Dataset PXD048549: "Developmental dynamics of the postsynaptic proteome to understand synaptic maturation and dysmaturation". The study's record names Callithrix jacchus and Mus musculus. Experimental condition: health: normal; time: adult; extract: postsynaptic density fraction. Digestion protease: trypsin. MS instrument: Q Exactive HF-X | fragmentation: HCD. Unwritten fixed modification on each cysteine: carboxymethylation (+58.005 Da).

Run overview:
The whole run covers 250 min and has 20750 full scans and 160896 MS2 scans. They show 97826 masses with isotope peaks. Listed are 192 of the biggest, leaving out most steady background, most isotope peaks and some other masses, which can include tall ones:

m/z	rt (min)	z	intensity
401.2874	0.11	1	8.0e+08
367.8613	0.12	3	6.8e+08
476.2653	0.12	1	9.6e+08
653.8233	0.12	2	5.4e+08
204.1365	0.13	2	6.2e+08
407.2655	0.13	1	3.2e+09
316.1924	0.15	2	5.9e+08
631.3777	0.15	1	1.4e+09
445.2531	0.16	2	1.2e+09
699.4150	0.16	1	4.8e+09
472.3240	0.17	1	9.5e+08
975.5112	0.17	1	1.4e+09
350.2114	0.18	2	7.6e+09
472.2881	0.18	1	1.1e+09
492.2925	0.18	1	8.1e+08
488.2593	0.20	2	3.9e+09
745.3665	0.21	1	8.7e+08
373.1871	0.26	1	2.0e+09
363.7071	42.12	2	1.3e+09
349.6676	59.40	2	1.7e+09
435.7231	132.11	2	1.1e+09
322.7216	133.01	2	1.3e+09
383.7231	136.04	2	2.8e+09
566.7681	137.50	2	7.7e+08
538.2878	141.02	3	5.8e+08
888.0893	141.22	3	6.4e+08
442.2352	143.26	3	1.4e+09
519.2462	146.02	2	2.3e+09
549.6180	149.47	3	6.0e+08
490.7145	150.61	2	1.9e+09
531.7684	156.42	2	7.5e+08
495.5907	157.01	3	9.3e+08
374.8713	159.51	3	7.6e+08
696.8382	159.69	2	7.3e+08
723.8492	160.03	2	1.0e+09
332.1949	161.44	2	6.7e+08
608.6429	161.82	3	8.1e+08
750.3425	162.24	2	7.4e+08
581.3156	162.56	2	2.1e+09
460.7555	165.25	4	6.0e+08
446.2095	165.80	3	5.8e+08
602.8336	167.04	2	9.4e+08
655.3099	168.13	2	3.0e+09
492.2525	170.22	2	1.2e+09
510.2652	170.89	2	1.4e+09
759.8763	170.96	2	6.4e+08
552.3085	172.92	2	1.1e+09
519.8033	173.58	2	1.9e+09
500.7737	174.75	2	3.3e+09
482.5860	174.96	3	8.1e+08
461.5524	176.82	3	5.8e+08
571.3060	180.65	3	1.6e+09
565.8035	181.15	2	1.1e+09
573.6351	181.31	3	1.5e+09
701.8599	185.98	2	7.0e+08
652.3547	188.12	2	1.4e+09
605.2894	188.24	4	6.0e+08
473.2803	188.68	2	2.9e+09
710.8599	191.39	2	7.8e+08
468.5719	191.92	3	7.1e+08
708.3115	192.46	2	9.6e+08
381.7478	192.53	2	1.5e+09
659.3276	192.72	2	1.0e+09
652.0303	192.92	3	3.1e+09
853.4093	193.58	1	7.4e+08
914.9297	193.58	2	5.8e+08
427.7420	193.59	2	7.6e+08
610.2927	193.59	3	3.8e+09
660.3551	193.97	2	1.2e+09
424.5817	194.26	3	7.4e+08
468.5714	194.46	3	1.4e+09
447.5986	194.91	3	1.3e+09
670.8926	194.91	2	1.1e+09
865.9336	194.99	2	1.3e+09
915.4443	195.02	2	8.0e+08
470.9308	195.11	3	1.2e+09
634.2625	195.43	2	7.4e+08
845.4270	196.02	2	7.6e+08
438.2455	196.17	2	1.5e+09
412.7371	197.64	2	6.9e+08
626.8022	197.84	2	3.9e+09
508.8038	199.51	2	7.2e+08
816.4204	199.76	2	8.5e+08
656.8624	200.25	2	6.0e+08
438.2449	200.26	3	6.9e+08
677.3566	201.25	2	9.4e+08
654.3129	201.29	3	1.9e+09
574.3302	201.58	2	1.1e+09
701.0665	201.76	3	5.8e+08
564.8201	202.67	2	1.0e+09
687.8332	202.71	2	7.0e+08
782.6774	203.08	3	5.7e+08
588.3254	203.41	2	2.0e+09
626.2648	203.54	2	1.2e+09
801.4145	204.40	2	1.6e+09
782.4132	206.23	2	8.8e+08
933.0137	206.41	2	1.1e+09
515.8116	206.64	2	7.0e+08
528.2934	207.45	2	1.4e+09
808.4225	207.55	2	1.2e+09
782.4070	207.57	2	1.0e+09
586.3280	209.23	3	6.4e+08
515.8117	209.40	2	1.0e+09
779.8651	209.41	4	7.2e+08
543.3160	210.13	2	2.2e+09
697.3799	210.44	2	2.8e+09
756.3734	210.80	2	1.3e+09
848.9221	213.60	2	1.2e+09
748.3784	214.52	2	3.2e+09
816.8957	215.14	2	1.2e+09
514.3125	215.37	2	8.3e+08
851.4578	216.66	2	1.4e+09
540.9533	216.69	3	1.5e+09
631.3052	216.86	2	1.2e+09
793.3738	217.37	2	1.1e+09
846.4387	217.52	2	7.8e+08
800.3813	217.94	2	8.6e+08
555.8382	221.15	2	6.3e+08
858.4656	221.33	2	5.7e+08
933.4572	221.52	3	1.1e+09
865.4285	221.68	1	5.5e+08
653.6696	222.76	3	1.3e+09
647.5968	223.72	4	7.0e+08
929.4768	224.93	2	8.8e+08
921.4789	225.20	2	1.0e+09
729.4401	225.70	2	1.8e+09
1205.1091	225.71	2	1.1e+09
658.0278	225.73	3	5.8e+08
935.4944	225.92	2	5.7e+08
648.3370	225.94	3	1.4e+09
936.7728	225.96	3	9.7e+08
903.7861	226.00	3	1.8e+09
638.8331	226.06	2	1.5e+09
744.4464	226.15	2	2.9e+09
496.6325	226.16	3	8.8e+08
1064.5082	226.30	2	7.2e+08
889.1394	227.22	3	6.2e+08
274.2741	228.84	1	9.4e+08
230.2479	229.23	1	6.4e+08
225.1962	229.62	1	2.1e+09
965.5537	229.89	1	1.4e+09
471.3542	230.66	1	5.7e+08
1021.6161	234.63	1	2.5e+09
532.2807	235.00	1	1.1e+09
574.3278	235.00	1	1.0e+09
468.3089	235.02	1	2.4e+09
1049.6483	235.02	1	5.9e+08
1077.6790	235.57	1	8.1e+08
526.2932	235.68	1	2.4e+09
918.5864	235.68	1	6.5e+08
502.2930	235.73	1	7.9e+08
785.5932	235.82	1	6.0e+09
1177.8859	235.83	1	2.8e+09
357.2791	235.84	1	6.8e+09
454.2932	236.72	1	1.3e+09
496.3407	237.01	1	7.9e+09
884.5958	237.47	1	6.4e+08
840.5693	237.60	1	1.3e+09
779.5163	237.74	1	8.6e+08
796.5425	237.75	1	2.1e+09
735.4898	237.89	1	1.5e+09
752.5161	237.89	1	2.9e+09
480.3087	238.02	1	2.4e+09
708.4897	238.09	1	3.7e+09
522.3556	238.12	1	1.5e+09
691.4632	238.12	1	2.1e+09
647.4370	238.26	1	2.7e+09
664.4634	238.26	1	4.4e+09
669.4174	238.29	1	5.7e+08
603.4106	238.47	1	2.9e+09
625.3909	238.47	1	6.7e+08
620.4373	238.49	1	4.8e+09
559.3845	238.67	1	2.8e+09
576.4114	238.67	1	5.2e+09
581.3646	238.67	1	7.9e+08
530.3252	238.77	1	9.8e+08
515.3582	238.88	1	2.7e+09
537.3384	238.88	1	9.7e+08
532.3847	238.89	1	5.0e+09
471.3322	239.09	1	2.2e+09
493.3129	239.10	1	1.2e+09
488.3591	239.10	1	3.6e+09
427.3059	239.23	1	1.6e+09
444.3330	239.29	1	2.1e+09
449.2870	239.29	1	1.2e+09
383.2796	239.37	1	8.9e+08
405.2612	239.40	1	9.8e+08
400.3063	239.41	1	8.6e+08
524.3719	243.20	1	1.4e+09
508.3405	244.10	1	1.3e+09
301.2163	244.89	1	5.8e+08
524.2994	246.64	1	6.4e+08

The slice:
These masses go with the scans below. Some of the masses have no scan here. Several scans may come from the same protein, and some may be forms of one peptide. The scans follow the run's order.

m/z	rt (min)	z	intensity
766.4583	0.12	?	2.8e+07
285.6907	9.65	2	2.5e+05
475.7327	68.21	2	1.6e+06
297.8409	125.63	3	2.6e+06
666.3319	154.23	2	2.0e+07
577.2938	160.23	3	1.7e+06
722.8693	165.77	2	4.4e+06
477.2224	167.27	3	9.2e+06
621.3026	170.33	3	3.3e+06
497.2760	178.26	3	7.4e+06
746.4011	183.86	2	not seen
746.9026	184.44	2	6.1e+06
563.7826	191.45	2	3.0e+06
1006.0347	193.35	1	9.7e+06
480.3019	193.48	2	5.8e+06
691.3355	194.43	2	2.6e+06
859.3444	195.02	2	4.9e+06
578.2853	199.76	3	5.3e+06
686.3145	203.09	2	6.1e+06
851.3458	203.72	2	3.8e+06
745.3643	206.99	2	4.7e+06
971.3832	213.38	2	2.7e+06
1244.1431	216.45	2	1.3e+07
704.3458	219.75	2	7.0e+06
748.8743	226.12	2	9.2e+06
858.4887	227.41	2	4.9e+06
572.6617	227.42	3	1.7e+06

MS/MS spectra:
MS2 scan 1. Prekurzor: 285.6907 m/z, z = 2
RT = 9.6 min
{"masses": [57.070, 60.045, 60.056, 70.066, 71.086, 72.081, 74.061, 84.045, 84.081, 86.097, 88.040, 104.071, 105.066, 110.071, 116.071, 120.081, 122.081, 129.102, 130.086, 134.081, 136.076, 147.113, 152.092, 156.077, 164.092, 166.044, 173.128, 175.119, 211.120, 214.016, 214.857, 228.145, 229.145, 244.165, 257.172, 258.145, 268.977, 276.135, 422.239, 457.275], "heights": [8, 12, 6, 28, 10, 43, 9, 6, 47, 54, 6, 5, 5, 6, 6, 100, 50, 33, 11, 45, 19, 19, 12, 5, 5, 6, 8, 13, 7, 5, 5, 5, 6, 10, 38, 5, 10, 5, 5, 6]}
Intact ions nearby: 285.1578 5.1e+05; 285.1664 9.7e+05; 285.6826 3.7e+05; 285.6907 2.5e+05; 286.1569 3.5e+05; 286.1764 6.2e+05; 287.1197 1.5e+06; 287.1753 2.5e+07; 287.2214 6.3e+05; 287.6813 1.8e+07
Plausible peptides: unknown

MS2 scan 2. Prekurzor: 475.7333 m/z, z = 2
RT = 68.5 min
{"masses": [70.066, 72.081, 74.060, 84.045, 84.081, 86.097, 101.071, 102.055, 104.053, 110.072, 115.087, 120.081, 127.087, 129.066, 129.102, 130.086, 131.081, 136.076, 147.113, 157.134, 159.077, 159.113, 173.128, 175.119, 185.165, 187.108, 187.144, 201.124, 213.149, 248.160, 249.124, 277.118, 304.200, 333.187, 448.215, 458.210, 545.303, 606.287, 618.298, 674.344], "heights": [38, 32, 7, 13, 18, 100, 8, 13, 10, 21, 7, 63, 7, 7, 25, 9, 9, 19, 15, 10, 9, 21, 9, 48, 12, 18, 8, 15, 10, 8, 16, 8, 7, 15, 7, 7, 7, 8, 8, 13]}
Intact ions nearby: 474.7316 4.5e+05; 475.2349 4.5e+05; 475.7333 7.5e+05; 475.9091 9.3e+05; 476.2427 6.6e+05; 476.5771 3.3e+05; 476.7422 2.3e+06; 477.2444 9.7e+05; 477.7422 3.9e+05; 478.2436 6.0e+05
Plausible peptides:
  FEEIQER - probable
Source protein: guanylate cyclase (GUCY1A2, F7FXA6)
Marked peaks:
- y1, 175.119
- y4, 545.303
- y5, 674.344
- b2, 277.118
- a2, 249.124
- imm. E-H2O, 84.045
- imm. L/I, 86.097
- imm. Q, 101.071
- imm. E, 102.055
- imm. F, 120.081

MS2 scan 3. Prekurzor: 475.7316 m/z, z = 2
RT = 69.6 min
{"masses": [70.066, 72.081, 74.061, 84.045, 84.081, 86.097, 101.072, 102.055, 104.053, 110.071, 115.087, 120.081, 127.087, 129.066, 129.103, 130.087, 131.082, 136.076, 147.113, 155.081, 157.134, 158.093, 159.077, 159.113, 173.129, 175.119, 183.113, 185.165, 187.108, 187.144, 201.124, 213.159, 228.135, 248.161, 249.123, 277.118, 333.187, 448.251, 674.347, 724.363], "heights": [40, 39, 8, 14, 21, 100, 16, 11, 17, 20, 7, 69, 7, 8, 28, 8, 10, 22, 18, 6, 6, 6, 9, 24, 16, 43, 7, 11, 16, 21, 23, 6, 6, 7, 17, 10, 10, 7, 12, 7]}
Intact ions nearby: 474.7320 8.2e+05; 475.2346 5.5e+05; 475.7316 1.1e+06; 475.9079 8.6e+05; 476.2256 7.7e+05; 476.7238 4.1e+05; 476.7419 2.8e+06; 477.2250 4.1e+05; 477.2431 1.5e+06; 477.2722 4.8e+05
Same precursor as scan 2. Shared peaks include that scan's b2, y1 and y5.
Plausible peptides:
  FEEIQER - likely
Source protein: guanylate cyclase (GUCY1A2, F7FXA6), if the peptide is right
Marked peaks:
- y1, 175.119
- y5, 674.347
- b2, 277.118
- y1-NH3, 158.093
- a2, 249.123
- imm. E-H2O, 84.045
- imm. L/I, 86.097
- imm. Q, 101.072
- imm. E, 102.055
- imm. F, 120.081

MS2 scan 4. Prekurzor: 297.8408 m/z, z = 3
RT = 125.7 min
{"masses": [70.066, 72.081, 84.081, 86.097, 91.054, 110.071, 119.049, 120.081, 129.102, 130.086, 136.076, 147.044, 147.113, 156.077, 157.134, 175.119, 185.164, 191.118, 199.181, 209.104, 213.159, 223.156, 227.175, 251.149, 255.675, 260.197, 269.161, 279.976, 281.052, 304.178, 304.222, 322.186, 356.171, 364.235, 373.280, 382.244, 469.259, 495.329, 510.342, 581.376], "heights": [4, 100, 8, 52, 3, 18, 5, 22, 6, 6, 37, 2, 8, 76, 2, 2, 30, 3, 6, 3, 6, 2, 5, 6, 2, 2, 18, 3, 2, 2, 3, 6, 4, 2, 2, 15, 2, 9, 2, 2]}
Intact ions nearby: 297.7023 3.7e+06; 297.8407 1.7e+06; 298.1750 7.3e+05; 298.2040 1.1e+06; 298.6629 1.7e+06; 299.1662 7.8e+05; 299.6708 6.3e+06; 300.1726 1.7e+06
Plausible peptides:
  YFAHIIK - confident
Source protein: AMP deaminase (AMPD2, F7I0G5)
Marked peaks:
- y1, 147.113
- y2, 260.197
- y3, 373.280
- y4, 510.342
- y4++, 255.675
- y5, 581.376
- y1-H2O, 129.102
- y1-NH3, 130.086
- internal AHI, 322.186
- internal FAH, 356.171
- internal HII, 364.235
- imm. K-NH3, 84.081
- imm. L/I, 86.097
- imm. H, 110.071
- imm. F, 120.081
- imm. Y, 136.076

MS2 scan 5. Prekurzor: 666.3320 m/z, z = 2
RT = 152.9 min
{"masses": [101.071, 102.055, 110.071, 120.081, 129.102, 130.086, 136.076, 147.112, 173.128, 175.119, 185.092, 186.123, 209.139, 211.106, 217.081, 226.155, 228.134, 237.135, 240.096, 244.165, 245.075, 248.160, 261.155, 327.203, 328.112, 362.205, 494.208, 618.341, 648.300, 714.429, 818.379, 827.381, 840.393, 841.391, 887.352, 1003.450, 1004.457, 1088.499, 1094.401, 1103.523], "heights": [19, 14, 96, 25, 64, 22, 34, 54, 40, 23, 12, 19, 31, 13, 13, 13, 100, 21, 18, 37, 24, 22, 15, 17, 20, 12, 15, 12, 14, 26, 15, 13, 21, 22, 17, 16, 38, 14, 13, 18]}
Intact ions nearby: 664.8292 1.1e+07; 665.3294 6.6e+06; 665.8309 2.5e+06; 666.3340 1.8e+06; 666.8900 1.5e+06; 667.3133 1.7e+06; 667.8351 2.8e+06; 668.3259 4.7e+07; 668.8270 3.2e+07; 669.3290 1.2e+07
Plausible peptides:
  SREELPDNFPK - probable
Source protein: guanylate cyclase (GUCY1A2, F7FXA6)
Marked peaks:
- y1, 147.112
- y2, 244.165
- b7, 827.381
- b9, 1088.499
- y1-H2O, 129.102
- y1-NH3, 130.086
- y2-H2O, 226.155
- imm. E, 102.055
- imm. F, 120.081

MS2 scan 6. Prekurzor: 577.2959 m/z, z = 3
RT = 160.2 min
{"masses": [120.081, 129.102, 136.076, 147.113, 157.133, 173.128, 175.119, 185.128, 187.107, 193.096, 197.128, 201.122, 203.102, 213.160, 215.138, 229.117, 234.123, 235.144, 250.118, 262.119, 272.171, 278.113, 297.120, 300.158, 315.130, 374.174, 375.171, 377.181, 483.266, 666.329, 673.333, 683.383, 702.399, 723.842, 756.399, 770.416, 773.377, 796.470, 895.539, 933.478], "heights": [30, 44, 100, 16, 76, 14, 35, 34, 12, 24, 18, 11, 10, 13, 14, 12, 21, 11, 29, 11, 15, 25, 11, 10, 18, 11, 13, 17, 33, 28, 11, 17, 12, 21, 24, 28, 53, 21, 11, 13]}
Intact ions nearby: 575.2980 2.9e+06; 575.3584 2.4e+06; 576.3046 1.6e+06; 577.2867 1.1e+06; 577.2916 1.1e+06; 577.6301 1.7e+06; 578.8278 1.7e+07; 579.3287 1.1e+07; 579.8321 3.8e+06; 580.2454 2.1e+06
Plausible peptides:
  AIVDSVAVEEQERER - probable
Source protein: EFR3 homolog B (EFR3B, A0A8I3W7F7)
Marked peaks:
- y1, 175.119
- y11++, 666.329
- y12++, 723.842
- y13++, 773.377
- b2, 185.128
- a2, 157.133

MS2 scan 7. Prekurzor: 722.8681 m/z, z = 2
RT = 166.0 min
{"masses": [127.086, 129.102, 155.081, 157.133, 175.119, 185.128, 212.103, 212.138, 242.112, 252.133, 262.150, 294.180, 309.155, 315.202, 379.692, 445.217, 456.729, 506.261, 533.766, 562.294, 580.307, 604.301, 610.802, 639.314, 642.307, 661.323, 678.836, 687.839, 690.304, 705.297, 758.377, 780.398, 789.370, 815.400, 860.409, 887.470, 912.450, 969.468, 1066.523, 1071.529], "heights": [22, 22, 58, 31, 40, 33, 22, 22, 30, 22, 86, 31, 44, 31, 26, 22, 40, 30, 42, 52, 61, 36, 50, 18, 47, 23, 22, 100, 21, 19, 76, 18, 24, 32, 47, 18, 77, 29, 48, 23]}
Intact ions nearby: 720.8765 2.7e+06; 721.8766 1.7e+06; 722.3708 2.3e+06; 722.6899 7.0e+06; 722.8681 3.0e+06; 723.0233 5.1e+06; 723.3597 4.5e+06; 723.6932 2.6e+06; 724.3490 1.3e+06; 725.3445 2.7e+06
Plausible peptides:
  AIVDSVAVEEQER - probable
Source protein: EFR3 homolog B (EFR3B, A0A8I3W7F7)
Marked peaks:
- y1, 175.119
- y5, 690.304
- y6, 789.370
- y7, 860.409
- b2, 185.128
- y12-NH3++, 678.836
- a2, 157.133
Probably mixed in: GTAGPPVPDPGPGPGPGPGPGSTSR (3+), giving y2 262.150, b7 580.307, y6 604.301, y7 661.323, y8 758.377, y9 815.400, y10 912.450, y11 969.468, y12 1066.523

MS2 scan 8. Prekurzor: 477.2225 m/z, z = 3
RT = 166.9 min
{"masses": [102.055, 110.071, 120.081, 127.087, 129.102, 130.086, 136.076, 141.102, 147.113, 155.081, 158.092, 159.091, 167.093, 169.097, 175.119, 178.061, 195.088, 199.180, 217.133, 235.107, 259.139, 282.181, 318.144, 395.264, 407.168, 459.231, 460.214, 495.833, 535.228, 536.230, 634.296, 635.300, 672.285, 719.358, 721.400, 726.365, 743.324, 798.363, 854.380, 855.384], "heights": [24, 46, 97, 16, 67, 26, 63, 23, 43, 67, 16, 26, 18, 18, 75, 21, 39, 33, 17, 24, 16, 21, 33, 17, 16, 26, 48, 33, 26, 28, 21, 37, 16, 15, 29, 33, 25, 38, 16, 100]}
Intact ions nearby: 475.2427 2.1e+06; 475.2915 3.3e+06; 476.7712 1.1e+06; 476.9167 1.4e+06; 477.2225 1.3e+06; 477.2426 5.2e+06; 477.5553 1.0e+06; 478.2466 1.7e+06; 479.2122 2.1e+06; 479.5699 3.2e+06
Plausible peptides:
  APFEEIAAHCGAR - probable
Source protein: EFR3 homolog B (EFR3B, A0A8I3W7F7)
Marked peaks:
- y1, 175.119
- y6, 672.285
- y7, 743.324
- b2, 169.097
- y1-NH3, 158.092
- a2, 141.102
- imm. E, 102.055
- imm. H, 110.071
- imm. F, 120.081

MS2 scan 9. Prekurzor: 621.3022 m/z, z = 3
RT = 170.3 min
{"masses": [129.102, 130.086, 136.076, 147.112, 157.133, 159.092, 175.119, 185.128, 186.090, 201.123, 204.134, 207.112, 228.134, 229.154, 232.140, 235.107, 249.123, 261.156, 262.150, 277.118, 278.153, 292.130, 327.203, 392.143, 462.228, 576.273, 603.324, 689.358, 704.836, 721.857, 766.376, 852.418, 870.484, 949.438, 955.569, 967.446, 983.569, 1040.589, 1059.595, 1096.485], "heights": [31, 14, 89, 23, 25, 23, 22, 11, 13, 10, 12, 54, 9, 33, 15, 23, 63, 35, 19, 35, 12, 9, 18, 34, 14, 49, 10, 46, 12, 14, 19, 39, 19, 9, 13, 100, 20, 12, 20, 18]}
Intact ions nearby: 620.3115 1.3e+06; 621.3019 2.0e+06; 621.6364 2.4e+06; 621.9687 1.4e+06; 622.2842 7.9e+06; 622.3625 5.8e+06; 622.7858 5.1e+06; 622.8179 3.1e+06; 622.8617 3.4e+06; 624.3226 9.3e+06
Plausible peptides:
  AYGQPQNHSIPVYEMK - probable
Source protein: EFR3 homolog B (EFR3B, A0A8I3W7F7)
Marked peaks:
- y1, 147.112
- y2, 278.153
- y6, 766.376
- y12++, 721.857
- b2, 235.107
- b3, 292.130
- y1-H2O, 129.102
- y1-NH3, 130.086
- y4-NH3++, 277.118
- a2, 207.112
- imm. Y, 136.076

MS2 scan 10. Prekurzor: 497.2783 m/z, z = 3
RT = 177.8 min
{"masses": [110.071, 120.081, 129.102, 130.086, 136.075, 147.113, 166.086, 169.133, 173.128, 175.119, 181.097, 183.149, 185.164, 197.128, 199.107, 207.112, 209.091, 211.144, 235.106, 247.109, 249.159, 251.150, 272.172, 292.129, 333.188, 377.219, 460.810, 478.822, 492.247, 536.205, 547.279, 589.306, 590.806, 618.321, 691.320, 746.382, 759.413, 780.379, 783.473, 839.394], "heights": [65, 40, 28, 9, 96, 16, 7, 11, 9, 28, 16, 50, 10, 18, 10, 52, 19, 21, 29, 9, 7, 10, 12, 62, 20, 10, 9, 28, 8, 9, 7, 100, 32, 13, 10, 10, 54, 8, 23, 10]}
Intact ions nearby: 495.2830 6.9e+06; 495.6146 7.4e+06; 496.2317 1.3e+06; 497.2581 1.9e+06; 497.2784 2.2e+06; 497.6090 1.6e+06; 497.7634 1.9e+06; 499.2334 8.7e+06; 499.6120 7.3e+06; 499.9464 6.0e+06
Plausible peptides:
  VPLPSLHQAVDTGR - probable
Source protein: EFR3 homolog B (EFR3B, A0A8I3W7F7)
Marked peaks:
- y1, 175.119
- y3, 333.188
- y5, 547.279
- y6, 618.321
- y7, 746.382
- y11++, 590.806
- b2, 197.128
- a2, 169.133
- imm. H, 110.071

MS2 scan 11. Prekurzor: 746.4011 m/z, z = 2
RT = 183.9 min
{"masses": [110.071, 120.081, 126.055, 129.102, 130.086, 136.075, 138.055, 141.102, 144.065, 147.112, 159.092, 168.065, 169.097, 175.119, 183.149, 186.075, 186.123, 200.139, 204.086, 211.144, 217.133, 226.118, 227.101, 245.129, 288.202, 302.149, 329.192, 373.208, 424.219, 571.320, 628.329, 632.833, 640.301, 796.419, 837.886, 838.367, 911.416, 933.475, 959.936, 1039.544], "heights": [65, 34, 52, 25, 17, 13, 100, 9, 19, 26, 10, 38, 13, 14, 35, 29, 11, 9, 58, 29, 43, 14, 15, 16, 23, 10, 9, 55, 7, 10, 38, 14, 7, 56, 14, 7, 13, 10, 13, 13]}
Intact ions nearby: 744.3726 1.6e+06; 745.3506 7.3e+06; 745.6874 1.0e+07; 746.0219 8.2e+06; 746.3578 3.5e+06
Plausible peptides:
  NLPQGPSQVPADLR - probable
Source protein: guanylate cyclase (GUCY1A2, F7FXA6)
Marked peaks:
- y1, 175.119
- y2, 288.202
- y5, 571.320
- y10, 1039.544
- y12++, 632.833
- a2, 200.139

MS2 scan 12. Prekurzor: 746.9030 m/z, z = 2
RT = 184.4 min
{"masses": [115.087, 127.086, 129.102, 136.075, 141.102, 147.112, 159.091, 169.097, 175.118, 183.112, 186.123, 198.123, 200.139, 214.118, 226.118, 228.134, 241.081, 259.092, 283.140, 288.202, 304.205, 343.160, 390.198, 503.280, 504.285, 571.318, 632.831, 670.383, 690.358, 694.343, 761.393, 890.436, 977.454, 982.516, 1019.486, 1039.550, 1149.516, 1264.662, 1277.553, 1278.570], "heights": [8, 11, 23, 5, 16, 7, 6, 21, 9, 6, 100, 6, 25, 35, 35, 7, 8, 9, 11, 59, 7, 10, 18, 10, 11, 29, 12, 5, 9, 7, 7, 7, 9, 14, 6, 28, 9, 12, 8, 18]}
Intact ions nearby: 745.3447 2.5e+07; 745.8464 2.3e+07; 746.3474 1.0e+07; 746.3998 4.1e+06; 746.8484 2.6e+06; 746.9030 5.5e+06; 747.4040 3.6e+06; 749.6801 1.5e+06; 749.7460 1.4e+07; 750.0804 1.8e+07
Plausible peptides:
  NLPQGPSQVPADLR at M+1 - confident
Source protein: guanylate cyclase (GUCY1A2, F7FXA6)
Marked peaks:
- y1, 175.118
- y2, 288.202
- y5, 571.318
- y6, 670.383
- y9, 982.516
- y10, 1039.550
- y12, 1264.662
- y12++, 632.831
- b2, 228.134
- b7, 694.343
- a2, 200.139
- internal PQG, 283.140

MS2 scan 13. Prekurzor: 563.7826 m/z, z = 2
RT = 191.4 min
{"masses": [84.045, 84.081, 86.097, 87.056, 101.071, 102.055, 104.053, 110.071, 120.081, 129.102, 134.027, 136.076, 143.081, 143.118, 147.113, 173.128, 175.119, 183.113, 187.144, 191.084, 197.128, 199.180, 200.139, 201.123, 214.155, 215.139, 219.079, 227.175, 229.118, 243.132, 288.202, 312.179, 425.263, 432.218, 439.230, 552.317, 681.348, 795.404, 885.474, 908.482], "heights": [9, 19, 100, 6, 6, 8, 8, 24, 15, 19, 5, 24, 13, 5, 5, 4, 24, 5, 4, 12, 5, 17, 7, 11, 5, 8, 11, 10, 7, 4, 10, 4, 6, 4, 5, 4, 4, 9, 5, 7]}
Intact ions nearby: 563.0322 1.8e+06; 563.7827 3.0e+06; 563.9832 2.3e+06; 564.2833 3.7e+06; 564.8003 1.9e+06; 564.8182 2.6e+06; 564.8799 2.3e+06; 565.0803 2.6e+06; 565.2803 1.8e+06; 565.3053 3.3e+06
Plausible peptides:
  SMLNELYTR - confident
Source protein: guanylate cyclase (GUCY1A2, F7FXA6)
Marked peaks:
- y1, 175.119
- y3, 439.230
- y4, 552.317
- y6, 795.404
- y7, 908.482
- b2, 219.079
- a2, 191.084
- internal EL-CO, 215.139
- internal EL, 243.132
- imm. E-H2O, 84.045
- imm. L/I, 86.097
- imm. N, 87.056
- imm. E, 102.055
- imm. M, 104.053
- imm. Y, 136.076

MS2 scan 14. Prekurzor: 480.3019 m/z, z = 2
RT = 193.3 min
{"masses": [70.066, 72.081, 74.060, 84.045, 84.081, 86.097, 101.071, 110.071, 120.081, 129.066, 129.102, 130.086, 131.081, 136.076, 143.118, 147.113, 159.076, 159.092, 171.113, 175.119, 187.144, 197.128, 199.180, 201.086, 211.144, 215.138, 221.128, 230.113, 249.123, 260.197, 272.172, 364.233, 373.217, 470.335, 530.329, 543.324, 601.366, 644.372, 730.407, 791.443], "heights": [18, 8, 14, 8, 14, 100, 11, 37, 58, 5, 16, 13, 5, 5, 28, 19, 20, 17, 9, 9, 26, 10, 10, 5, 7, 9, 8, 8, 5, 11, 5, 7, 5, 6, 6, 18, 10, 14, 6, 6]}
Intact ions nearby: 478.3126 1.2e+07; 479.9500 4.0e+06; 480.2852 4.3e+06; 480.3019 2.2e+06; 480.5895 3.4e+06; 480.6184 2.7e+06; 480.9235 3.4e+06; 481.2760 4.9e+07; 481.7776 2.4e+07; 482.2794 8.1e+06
Plausible peptides:
  LTQIMLLK - probable
Source protein: EFR3 homolog B (EFR3B, A0A8I3W7F7)
Marked peaks:
- y1, 147.113
- y2, 260.197
- b2, 215.138
- y1-H2O, 129.102
- y1-NH3, 130.086
- b2-H2O, 197.128
- a2, 187.144
- imm. T, 74.060
- imm. Q-NH3, 84.045
- imm. K-NH3, 84.081
- imm. L/I, 86.097
- imm. Q, 101.071

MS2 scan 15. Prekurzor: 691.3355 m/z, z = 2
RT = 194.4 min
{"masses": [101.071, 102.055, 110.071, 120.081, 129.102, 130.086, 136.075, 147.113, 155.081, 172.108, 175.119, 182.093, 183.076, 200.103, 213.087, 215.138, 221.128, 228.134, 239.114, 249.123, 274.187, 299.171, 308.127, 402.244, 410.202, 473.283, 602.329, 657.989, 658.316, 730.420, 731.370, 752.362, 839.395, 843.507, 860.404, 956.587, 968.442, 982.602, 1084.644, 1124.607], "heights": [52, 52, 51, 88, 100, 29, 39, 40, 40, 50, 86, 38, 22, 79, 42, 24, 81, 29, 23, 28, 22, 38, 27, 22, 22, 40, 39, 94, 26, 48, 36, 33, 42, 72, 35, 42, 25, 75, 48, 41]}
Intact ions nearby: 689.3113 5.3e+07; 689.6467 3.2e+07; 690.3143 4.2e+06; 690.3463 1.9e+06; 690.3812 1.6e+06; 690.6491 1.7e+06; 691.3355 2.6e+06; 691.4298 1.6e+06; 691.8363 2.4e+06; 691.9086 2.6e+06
Plausible peptides:
  QATLESPSFLCK - confident
Source protein: guanylate cyclase (GUCY1A2, F7FXA6)
Marked peaks:
- y1, 147.113
- y2, 308.127
- y6, 752.362
- y7, 839.395
- y8, 968.442
- b2, 200.103
- y1-H2O, 129.102
- y1-NH3, 130.086
- b2-H2O, 182.093
- b2-NH3, 183.076
- a1, 101.071
- a2, 172.108
- imm. E, 102.055
- imm. F, 120.081
Probably mixed in: QAVQILQQVTVR (2+), giving y1 175.119, y2 274.187, b3 299.171, y6 730.420, y7 843.507, y8 956.587, y9 1084.644

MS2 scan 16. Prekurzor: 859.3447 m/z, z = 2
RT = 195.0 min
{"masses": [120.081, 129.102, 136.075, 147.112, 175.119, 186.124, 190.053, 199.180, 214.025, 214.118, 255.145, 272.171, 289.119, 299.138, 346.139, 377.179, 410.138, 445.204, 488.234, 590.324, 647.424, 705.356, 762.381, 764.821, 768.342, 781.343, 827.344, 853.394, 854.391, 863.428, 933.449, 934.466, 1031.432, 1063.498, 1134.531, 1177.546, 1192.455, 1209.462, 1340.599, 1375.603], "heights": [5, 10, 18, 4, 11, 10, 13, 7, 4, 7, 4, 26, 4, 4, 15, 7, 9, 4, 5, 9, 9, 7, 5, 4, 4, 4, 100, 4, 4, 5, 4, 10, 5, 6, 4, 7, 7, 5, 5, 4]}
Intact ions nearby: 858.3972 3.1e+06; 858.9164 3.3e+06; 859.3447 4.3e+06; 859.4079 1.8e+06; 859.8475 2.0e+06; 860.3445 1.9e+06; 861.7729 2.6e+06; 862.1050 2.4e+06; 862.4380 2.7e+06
Plausible peptides:
  [Acetyl]-M[Oxidation]YGVCGCCGALRPR - probable
Source protein: EFR3 homolog B (EFR3B, A0A8I3W7F7)
Marked peaks:
- y1, 175.119
- y2, 272.171
- y13++, 764.821
- b1, 190.053
- b3, 410.138
- y2-NH3, 255.145
- y9-NH3, 1031.432
- y10-NH3, 1192.455
- b2-CH4SO, 289.119
- b3-CH4SO, 346.139
- b4-CH4SO, 445.204
- prec-CH4SO++, 827.344
- imm. Y, 136.075

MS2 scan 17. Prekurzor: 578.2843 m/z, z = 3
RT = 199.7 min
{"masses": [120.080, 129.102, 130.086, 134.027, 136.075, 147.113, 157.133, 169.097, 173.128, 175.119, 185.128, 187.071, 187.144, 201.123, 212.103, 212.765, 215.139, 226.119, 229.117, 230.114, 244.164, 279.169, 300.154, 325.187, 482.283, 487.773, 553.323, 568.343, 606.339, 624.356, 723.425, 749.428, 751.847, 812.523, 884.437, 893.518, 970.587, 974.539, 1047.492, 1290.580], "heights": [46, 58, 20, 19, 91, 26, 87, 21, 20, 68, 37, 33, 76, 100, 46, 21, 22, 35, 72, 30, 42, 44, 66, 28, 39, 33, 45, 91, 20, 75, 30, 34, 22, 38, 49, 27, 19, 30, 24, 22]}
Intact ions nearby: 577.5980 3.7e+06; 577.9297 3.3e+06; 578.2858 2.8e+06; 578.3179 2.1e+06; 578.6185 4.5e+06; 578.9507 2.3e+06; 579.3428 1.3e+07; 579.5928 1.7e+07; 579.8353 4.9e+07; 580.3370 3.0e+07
Plausible peptides:
  VETIGDAYCVAAGLHR - confident
Source protein: guanylate cyclase (GUCY1A2, F7FXA6)
Marked peaks:
- y1, 175.119
- y4, 482.283
- y5, 553.323
- y6, 624.356
- y7, 723.425
- y8, 884.437
- y9, 1047.492
- y12, 1290.580
- b2, 229.117
- a2, 201.123
- imm. Y, 136.075

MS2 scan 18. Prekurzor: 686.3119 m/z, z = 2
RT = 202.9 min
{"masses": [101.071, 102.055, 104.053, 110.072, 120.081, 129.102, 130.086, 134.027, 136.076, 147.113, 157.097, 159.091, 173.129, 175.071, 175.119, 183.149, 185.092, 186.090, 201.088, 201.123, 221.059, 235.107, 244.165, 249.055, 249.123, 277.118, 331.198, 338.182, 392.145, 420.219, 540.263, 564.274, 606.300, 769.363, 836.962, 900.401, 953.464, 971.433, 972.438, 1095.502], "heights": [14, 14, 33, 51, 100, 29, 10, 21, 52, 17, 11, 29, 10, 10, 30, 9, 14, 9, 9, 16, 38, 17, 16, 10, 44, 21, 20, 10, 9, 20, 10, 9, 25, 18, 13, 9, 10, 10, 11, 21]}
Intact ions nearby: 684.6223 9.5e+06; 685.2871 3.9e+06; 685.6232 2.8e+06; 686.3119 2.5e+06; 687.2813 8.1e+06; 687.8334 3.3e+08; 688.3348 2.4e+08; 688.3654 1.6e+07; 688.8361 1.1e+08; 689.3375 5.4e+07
Plausible peptides:
  FEDCFEIVSPK - confident
Source protein: guanylate cyclase (GUCY1A2, F7FXA6)
Marked peaks:
- y1, 147.113
- y2, 244.165
- y3, 331.198
- y9, 1095.502
- b2, 277.118
- b3, 392.145
- y1-H2O, 129.102
- y1-NH3, 130.086
- a2, 249.123
- imm. E, 102.055
- imm. F, 120.081
Probably mixed in: AMTHVINQGMAMYWGTSR (3+), giving y1 175.119, y4 420.219, b5 540.263, y5 606.300, y6 769.363, y7 900.401, y8 971.433

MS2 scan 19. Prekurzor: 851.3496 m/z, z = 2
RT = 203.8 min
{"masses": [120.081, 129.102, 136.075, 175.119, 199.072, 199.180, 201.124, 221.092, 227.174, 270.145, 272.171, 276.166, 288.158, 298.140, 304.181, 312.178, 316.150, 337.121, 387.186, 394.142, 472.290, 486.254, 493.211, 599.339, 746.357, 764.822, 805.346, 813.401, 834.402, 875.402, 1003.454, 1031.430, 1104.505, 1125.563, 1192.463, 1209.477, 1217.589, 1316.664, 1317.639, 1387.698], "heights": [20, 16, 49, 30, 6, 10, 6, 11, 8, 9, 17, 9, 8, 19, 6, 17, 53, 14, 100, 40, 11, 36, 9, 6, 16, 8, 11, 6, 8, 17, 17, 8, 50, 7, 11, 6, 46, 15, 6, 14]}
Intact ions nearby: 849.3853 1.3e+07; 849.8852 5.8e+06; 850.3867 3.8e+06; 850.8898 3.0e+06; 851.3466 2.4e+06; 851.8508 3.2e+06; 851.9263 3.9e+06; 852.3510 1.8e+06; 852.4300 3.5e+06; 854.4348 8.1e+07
Compared with scan 16, the neutral mass is about 15.99 Da lighter. The peaks in common include scan 16's y1, y2 and y13++. Moved by the same mass: that scan's b3 to 394.142.
Plausible peptides:
  [Acetyl]-MYGVCGCCGALRPR - probable
Source protein: EFR3 homolog B (EFR3B, A0A8I3W7F7)
Marked peaks:
- y1, 175.119
- y2, 272.171
- y10, 1209.477
- y13++, 764.822
- b2, 337.121
- b3, 394.142
- b4, 493.211
- y7-NH3, 813.401
- y9-NH3, 1031.430
- imm. Y, 136.075

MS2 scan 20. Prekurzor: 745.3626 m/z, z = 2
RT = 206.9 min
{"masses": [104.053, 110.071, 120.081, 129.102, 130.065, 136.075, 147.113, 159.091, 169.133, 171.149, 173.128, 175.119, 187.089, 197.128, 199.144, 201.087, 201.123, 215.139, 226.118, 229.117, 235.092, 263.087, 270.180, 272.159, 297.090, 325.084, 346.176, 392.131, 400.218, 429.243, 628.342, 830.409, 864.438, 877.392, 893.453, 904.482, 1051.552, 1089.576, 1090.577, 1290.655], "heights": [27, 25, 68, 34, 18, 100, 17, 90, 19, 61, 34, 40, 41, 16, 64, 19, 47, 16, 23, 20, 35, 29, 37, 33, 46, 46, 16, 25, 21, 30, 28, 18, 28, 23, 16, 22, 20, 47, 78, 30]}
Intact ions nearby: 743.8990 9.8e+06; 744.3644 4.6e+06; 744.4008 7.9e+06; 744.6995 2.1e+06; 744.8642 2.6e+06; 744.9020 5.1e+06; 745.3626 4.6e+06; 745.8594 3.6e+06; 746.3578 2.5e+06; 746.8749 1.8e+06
Plausible peptides: unidentified

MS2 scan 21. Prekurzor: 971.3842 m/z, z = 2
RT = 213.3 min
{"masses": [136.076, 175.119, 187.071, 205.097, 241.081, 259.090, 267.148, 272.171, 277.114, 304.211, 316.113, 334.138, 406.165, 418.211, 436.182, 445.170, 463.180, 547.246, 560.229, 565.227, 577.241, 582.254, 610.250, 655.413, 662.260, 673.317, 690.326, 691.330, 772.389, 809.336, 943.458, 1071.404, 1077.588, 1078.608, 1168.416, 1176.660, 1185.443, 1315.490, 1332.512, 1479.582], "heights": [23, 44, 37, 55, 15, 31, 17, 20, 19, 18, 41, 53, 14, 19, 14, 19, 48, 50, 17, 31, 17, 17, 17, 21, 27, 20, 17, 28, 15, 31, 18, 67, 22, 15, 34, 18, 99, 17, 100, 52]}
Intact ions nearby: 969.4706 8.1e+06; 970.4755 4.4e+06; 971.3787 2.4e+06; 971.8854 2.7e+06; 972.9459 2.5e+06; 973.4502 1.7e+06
Plausible peptides:
  FGEEFFNTCFDENER - confident
Source protein: guanylate cyclase (GUCY1A2, F7FXA6)
Marked peaks:
- y1, 175.119
- y4, 547.246
- y6, 809.336
- y8, 1071.404
- y9, 1185.443
- y10, 1332.512
- y11, 1479.582
- b2, 205.097
- b3, 334.138
- b4, 463.180
- b5, 610.250
- y9-NH3, 1168.416
- y10-NH3, 1315.490
- b4-H2O, 445.170
- a5, 582.254
- internal GE, 187.071
- internal EE-H2O, 241.081
- internal EE, 259.090
- internal GEE, 316.113

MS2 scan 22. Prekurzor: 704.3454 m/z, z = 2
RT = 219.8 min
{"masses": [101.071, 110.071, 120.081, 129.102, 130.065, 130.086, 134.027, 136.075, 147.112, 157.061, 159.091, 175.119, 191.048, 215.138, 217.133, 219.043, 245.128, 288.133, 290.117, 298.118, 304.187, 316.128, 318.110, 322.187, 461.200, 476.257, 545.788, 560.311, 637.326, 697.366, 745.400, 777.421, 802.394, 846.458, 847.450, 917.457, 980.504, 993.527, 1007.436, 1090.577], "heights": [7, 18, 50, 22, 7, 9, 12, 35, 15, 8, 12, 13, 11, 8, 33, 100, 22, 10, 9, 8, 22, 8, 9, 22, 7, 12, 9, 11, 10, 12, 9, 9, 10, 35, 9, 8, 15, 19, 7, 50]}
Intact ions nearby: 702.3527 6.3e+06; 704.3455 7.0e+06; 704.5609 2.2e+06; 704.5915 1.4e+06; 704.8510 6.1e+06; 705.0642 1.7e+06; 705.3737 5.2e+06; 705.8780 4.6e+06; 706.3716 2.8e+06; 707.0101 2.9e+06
Plausible peptides:
  CGVPFTDLLDAAK - confident
Source protein: AMP deaminase (AMPD2, F7I0G5)
Marked peaks:
- y1, 147.112
- y7, 745.400
- y8, 846.458
- y9, 993.527
- y10, 1090.577
- y10++, 545.788
- b2, 219.043
- b3, 318.110
- y1-H2O, 129.102
- y1-NH3, 130.086
- a1, 134.027
- a2, 191.048
- a3, 290.117
- internal PF-CO, 217.133
- internal PF, 245.128
- internal PFTD, 461.200
- imm. F, 120.081

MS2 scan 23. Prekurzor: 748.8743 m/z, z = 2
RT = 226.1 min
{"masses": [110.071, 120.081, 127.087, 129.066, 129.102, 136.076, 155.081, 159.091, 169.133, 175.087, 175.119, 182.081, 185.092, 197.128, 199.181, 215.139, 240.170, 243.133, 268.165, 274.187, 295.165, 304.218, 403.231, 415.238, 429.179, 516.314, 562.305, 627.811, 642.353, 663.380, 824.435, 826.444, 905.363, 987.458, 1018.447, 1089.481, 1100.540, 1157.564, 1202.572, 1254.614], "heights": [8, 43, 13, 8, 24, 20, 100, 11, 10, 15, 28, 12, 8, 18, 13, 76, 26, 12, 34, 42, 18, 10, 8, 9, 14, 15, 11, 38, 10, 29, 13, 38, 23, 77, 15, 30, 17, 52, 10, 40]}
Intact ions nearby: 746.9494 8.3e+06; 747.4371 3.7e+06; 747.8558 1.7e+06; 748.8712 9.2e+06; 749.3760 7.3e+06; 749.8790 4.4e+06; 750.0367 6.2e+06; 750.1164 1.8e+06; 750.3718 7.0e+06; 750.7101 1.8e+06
Plausible peptides:
  EIPGICYFLEVR - confident
Source protein: guanylate cyclase (GUCY1A2, F7FXA6)
Marked peaks:
- y1, 175.119
- y2, 274.187
- y3, 403.231
- y4, 516.314
- y5, 663.380
- y6, 826.444
- y7, 987.458
- y8, 1100.540
- y9, 1157.564
- y10, 1254.614
- y10++, 627.811
- b2, 243.133
- a2, 215.139
- internal PG-CO, 127.087
- internal PG, 155.081
- internal IPG, 268.165
- internal PGIC, 429.179
- imm. F, 120.081
- imm. Y, 136.076

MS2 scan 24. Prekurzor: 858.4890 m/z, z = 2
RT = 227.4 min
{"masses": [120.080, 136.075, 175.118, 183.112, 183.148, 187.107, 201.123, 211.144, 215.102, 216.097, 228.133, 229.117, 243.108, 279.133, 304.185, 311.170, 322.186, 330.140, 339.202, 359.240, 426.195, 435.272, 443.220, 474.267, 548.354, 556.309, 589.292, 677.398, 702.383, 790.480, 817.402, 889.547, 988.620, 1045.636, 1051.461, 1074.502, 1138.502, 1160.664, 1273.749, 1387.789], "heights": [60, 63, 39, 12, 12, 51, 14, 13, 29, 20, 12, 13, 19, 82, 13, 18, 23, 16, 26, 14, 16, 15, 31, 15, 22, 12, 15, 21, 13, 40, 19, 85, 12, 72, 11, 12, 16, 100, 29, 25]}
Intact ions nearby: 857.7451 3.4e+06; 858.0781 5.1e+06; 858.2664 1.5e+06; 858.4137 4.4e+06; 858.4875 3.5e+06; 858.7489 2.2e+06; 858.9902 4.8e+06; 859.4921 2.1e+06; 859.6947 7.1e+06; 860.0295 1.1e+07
Plausible peptides:
  LSQNLDGVVIELLFR - confident
Source protein: EFR3 homolog B (EFR3B, A0A8I3W7F7)
Marked peaks:
- y1, 175.118
- y2, 322.186
- y3, 435.272
- y4, 548.354
- y5, 677.398
- y6, 790.480
- y7, 889.547
- y8, 988.620
- y9, 1045.636
- y10, 1160.664
- y11, 1273.749
- y12, 1387.789
- b2, 201.123
- b4, 443.220
- b5, 556.309
- b2-H2O, 183.112
- b3-H2O, 311.170
- b4-NH3, 426.195
- internal SQ, 216.097
- internal NL, 228.133
- internal LD, 229.117
- internal QN, 243.108
- internal SQN, 330.140
- imm. F, 120.080

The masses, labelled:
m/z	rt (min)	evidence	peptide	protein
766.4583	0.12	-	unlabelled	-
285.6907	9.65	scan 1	unlabelled	-
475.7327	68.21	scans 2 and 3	FEEIQER	GUCY1A2
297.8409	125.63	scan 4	YFAHIIK	AMPD2
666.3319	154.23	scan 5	SREELPDNFPK	GUCY1A2
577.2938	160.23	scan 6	AIVDSVAVEEQERER	EFR3B
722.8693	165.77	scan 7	AIVDSVAVEEQER	EFR3B
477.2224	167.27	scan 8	APFEEIAAHCGAR	EFR3B
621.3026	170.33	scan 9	AYGQPQNHSIPVYEMK	EFR3B
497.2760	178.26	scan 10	VPLPSLHQAVDTGR	EFR3B
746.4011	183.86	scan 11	NLPQGPSQVPADLR	GUCY1A2
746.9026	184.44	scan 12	NLPQGPSQVPADLR at M+1	GUCY1A2
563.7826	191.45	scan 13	SMLNELYTR	GUCY1A2
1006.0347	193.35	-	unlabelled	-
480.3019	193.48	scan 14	LTQIMLLK	EFR3B
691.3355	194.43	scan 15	QATLESPSFLCK	GUCY1A2
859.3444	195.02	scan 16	[Acetyl]-M[Oxidation]YGVCGCCGALRPR	EFR3B
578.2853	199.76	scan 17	VETIGDAYCVAAGLHR	GUCY1A2
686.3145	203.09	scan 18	FEDCFEIVSPK	GUCY1A2
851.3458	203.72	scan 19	[Acetyl]-MYGVCGCCGALRPR	EFR3B
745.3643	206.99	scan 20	unlabelled	-
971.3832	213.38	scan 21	FGEEFFNTCFDENER	GUCY1A2
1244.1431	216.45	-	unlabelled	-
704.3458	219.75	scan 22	CGVPFTDLLDAAK	AMPD2
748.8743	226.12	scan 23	EIPGICYFLEVR	GUCY1A2
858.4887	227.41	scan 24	LSQNLDGVVIELLFR	EFR3B
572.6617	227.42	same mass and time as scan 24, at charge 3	LSQNLDGVVIELLFR	EFR3B

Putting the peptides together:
- Scans 2, 5, 11, 12, 13, 15, 17, 18, 21 and 23: 9 peptides of guanylate cyclase (GUCY1A2, F7FXA6). These scans cover residues 162-183, 213-224, 300-313, 356-366, 540-548, 561-576 and 704-726 of its 758 residues. Scan 3 may belong here too.
- Scans 4 and 22: 2 peptides of AMP deaminase (AMPD2, F7I0G5). These scans cover residues 177-189 and 464-470 of its 884 residues.
- Scans 6, 7, 8, 9, 10, 14, 16, 19 and 24: 8 peptides of EFR3 homolog B (EFR3B, A0A8I3W7F7). These scans cover residues 1-14, 487-500, 508-515, 724-738, 811-825, 836-848 and 877-892 of its 899 residues.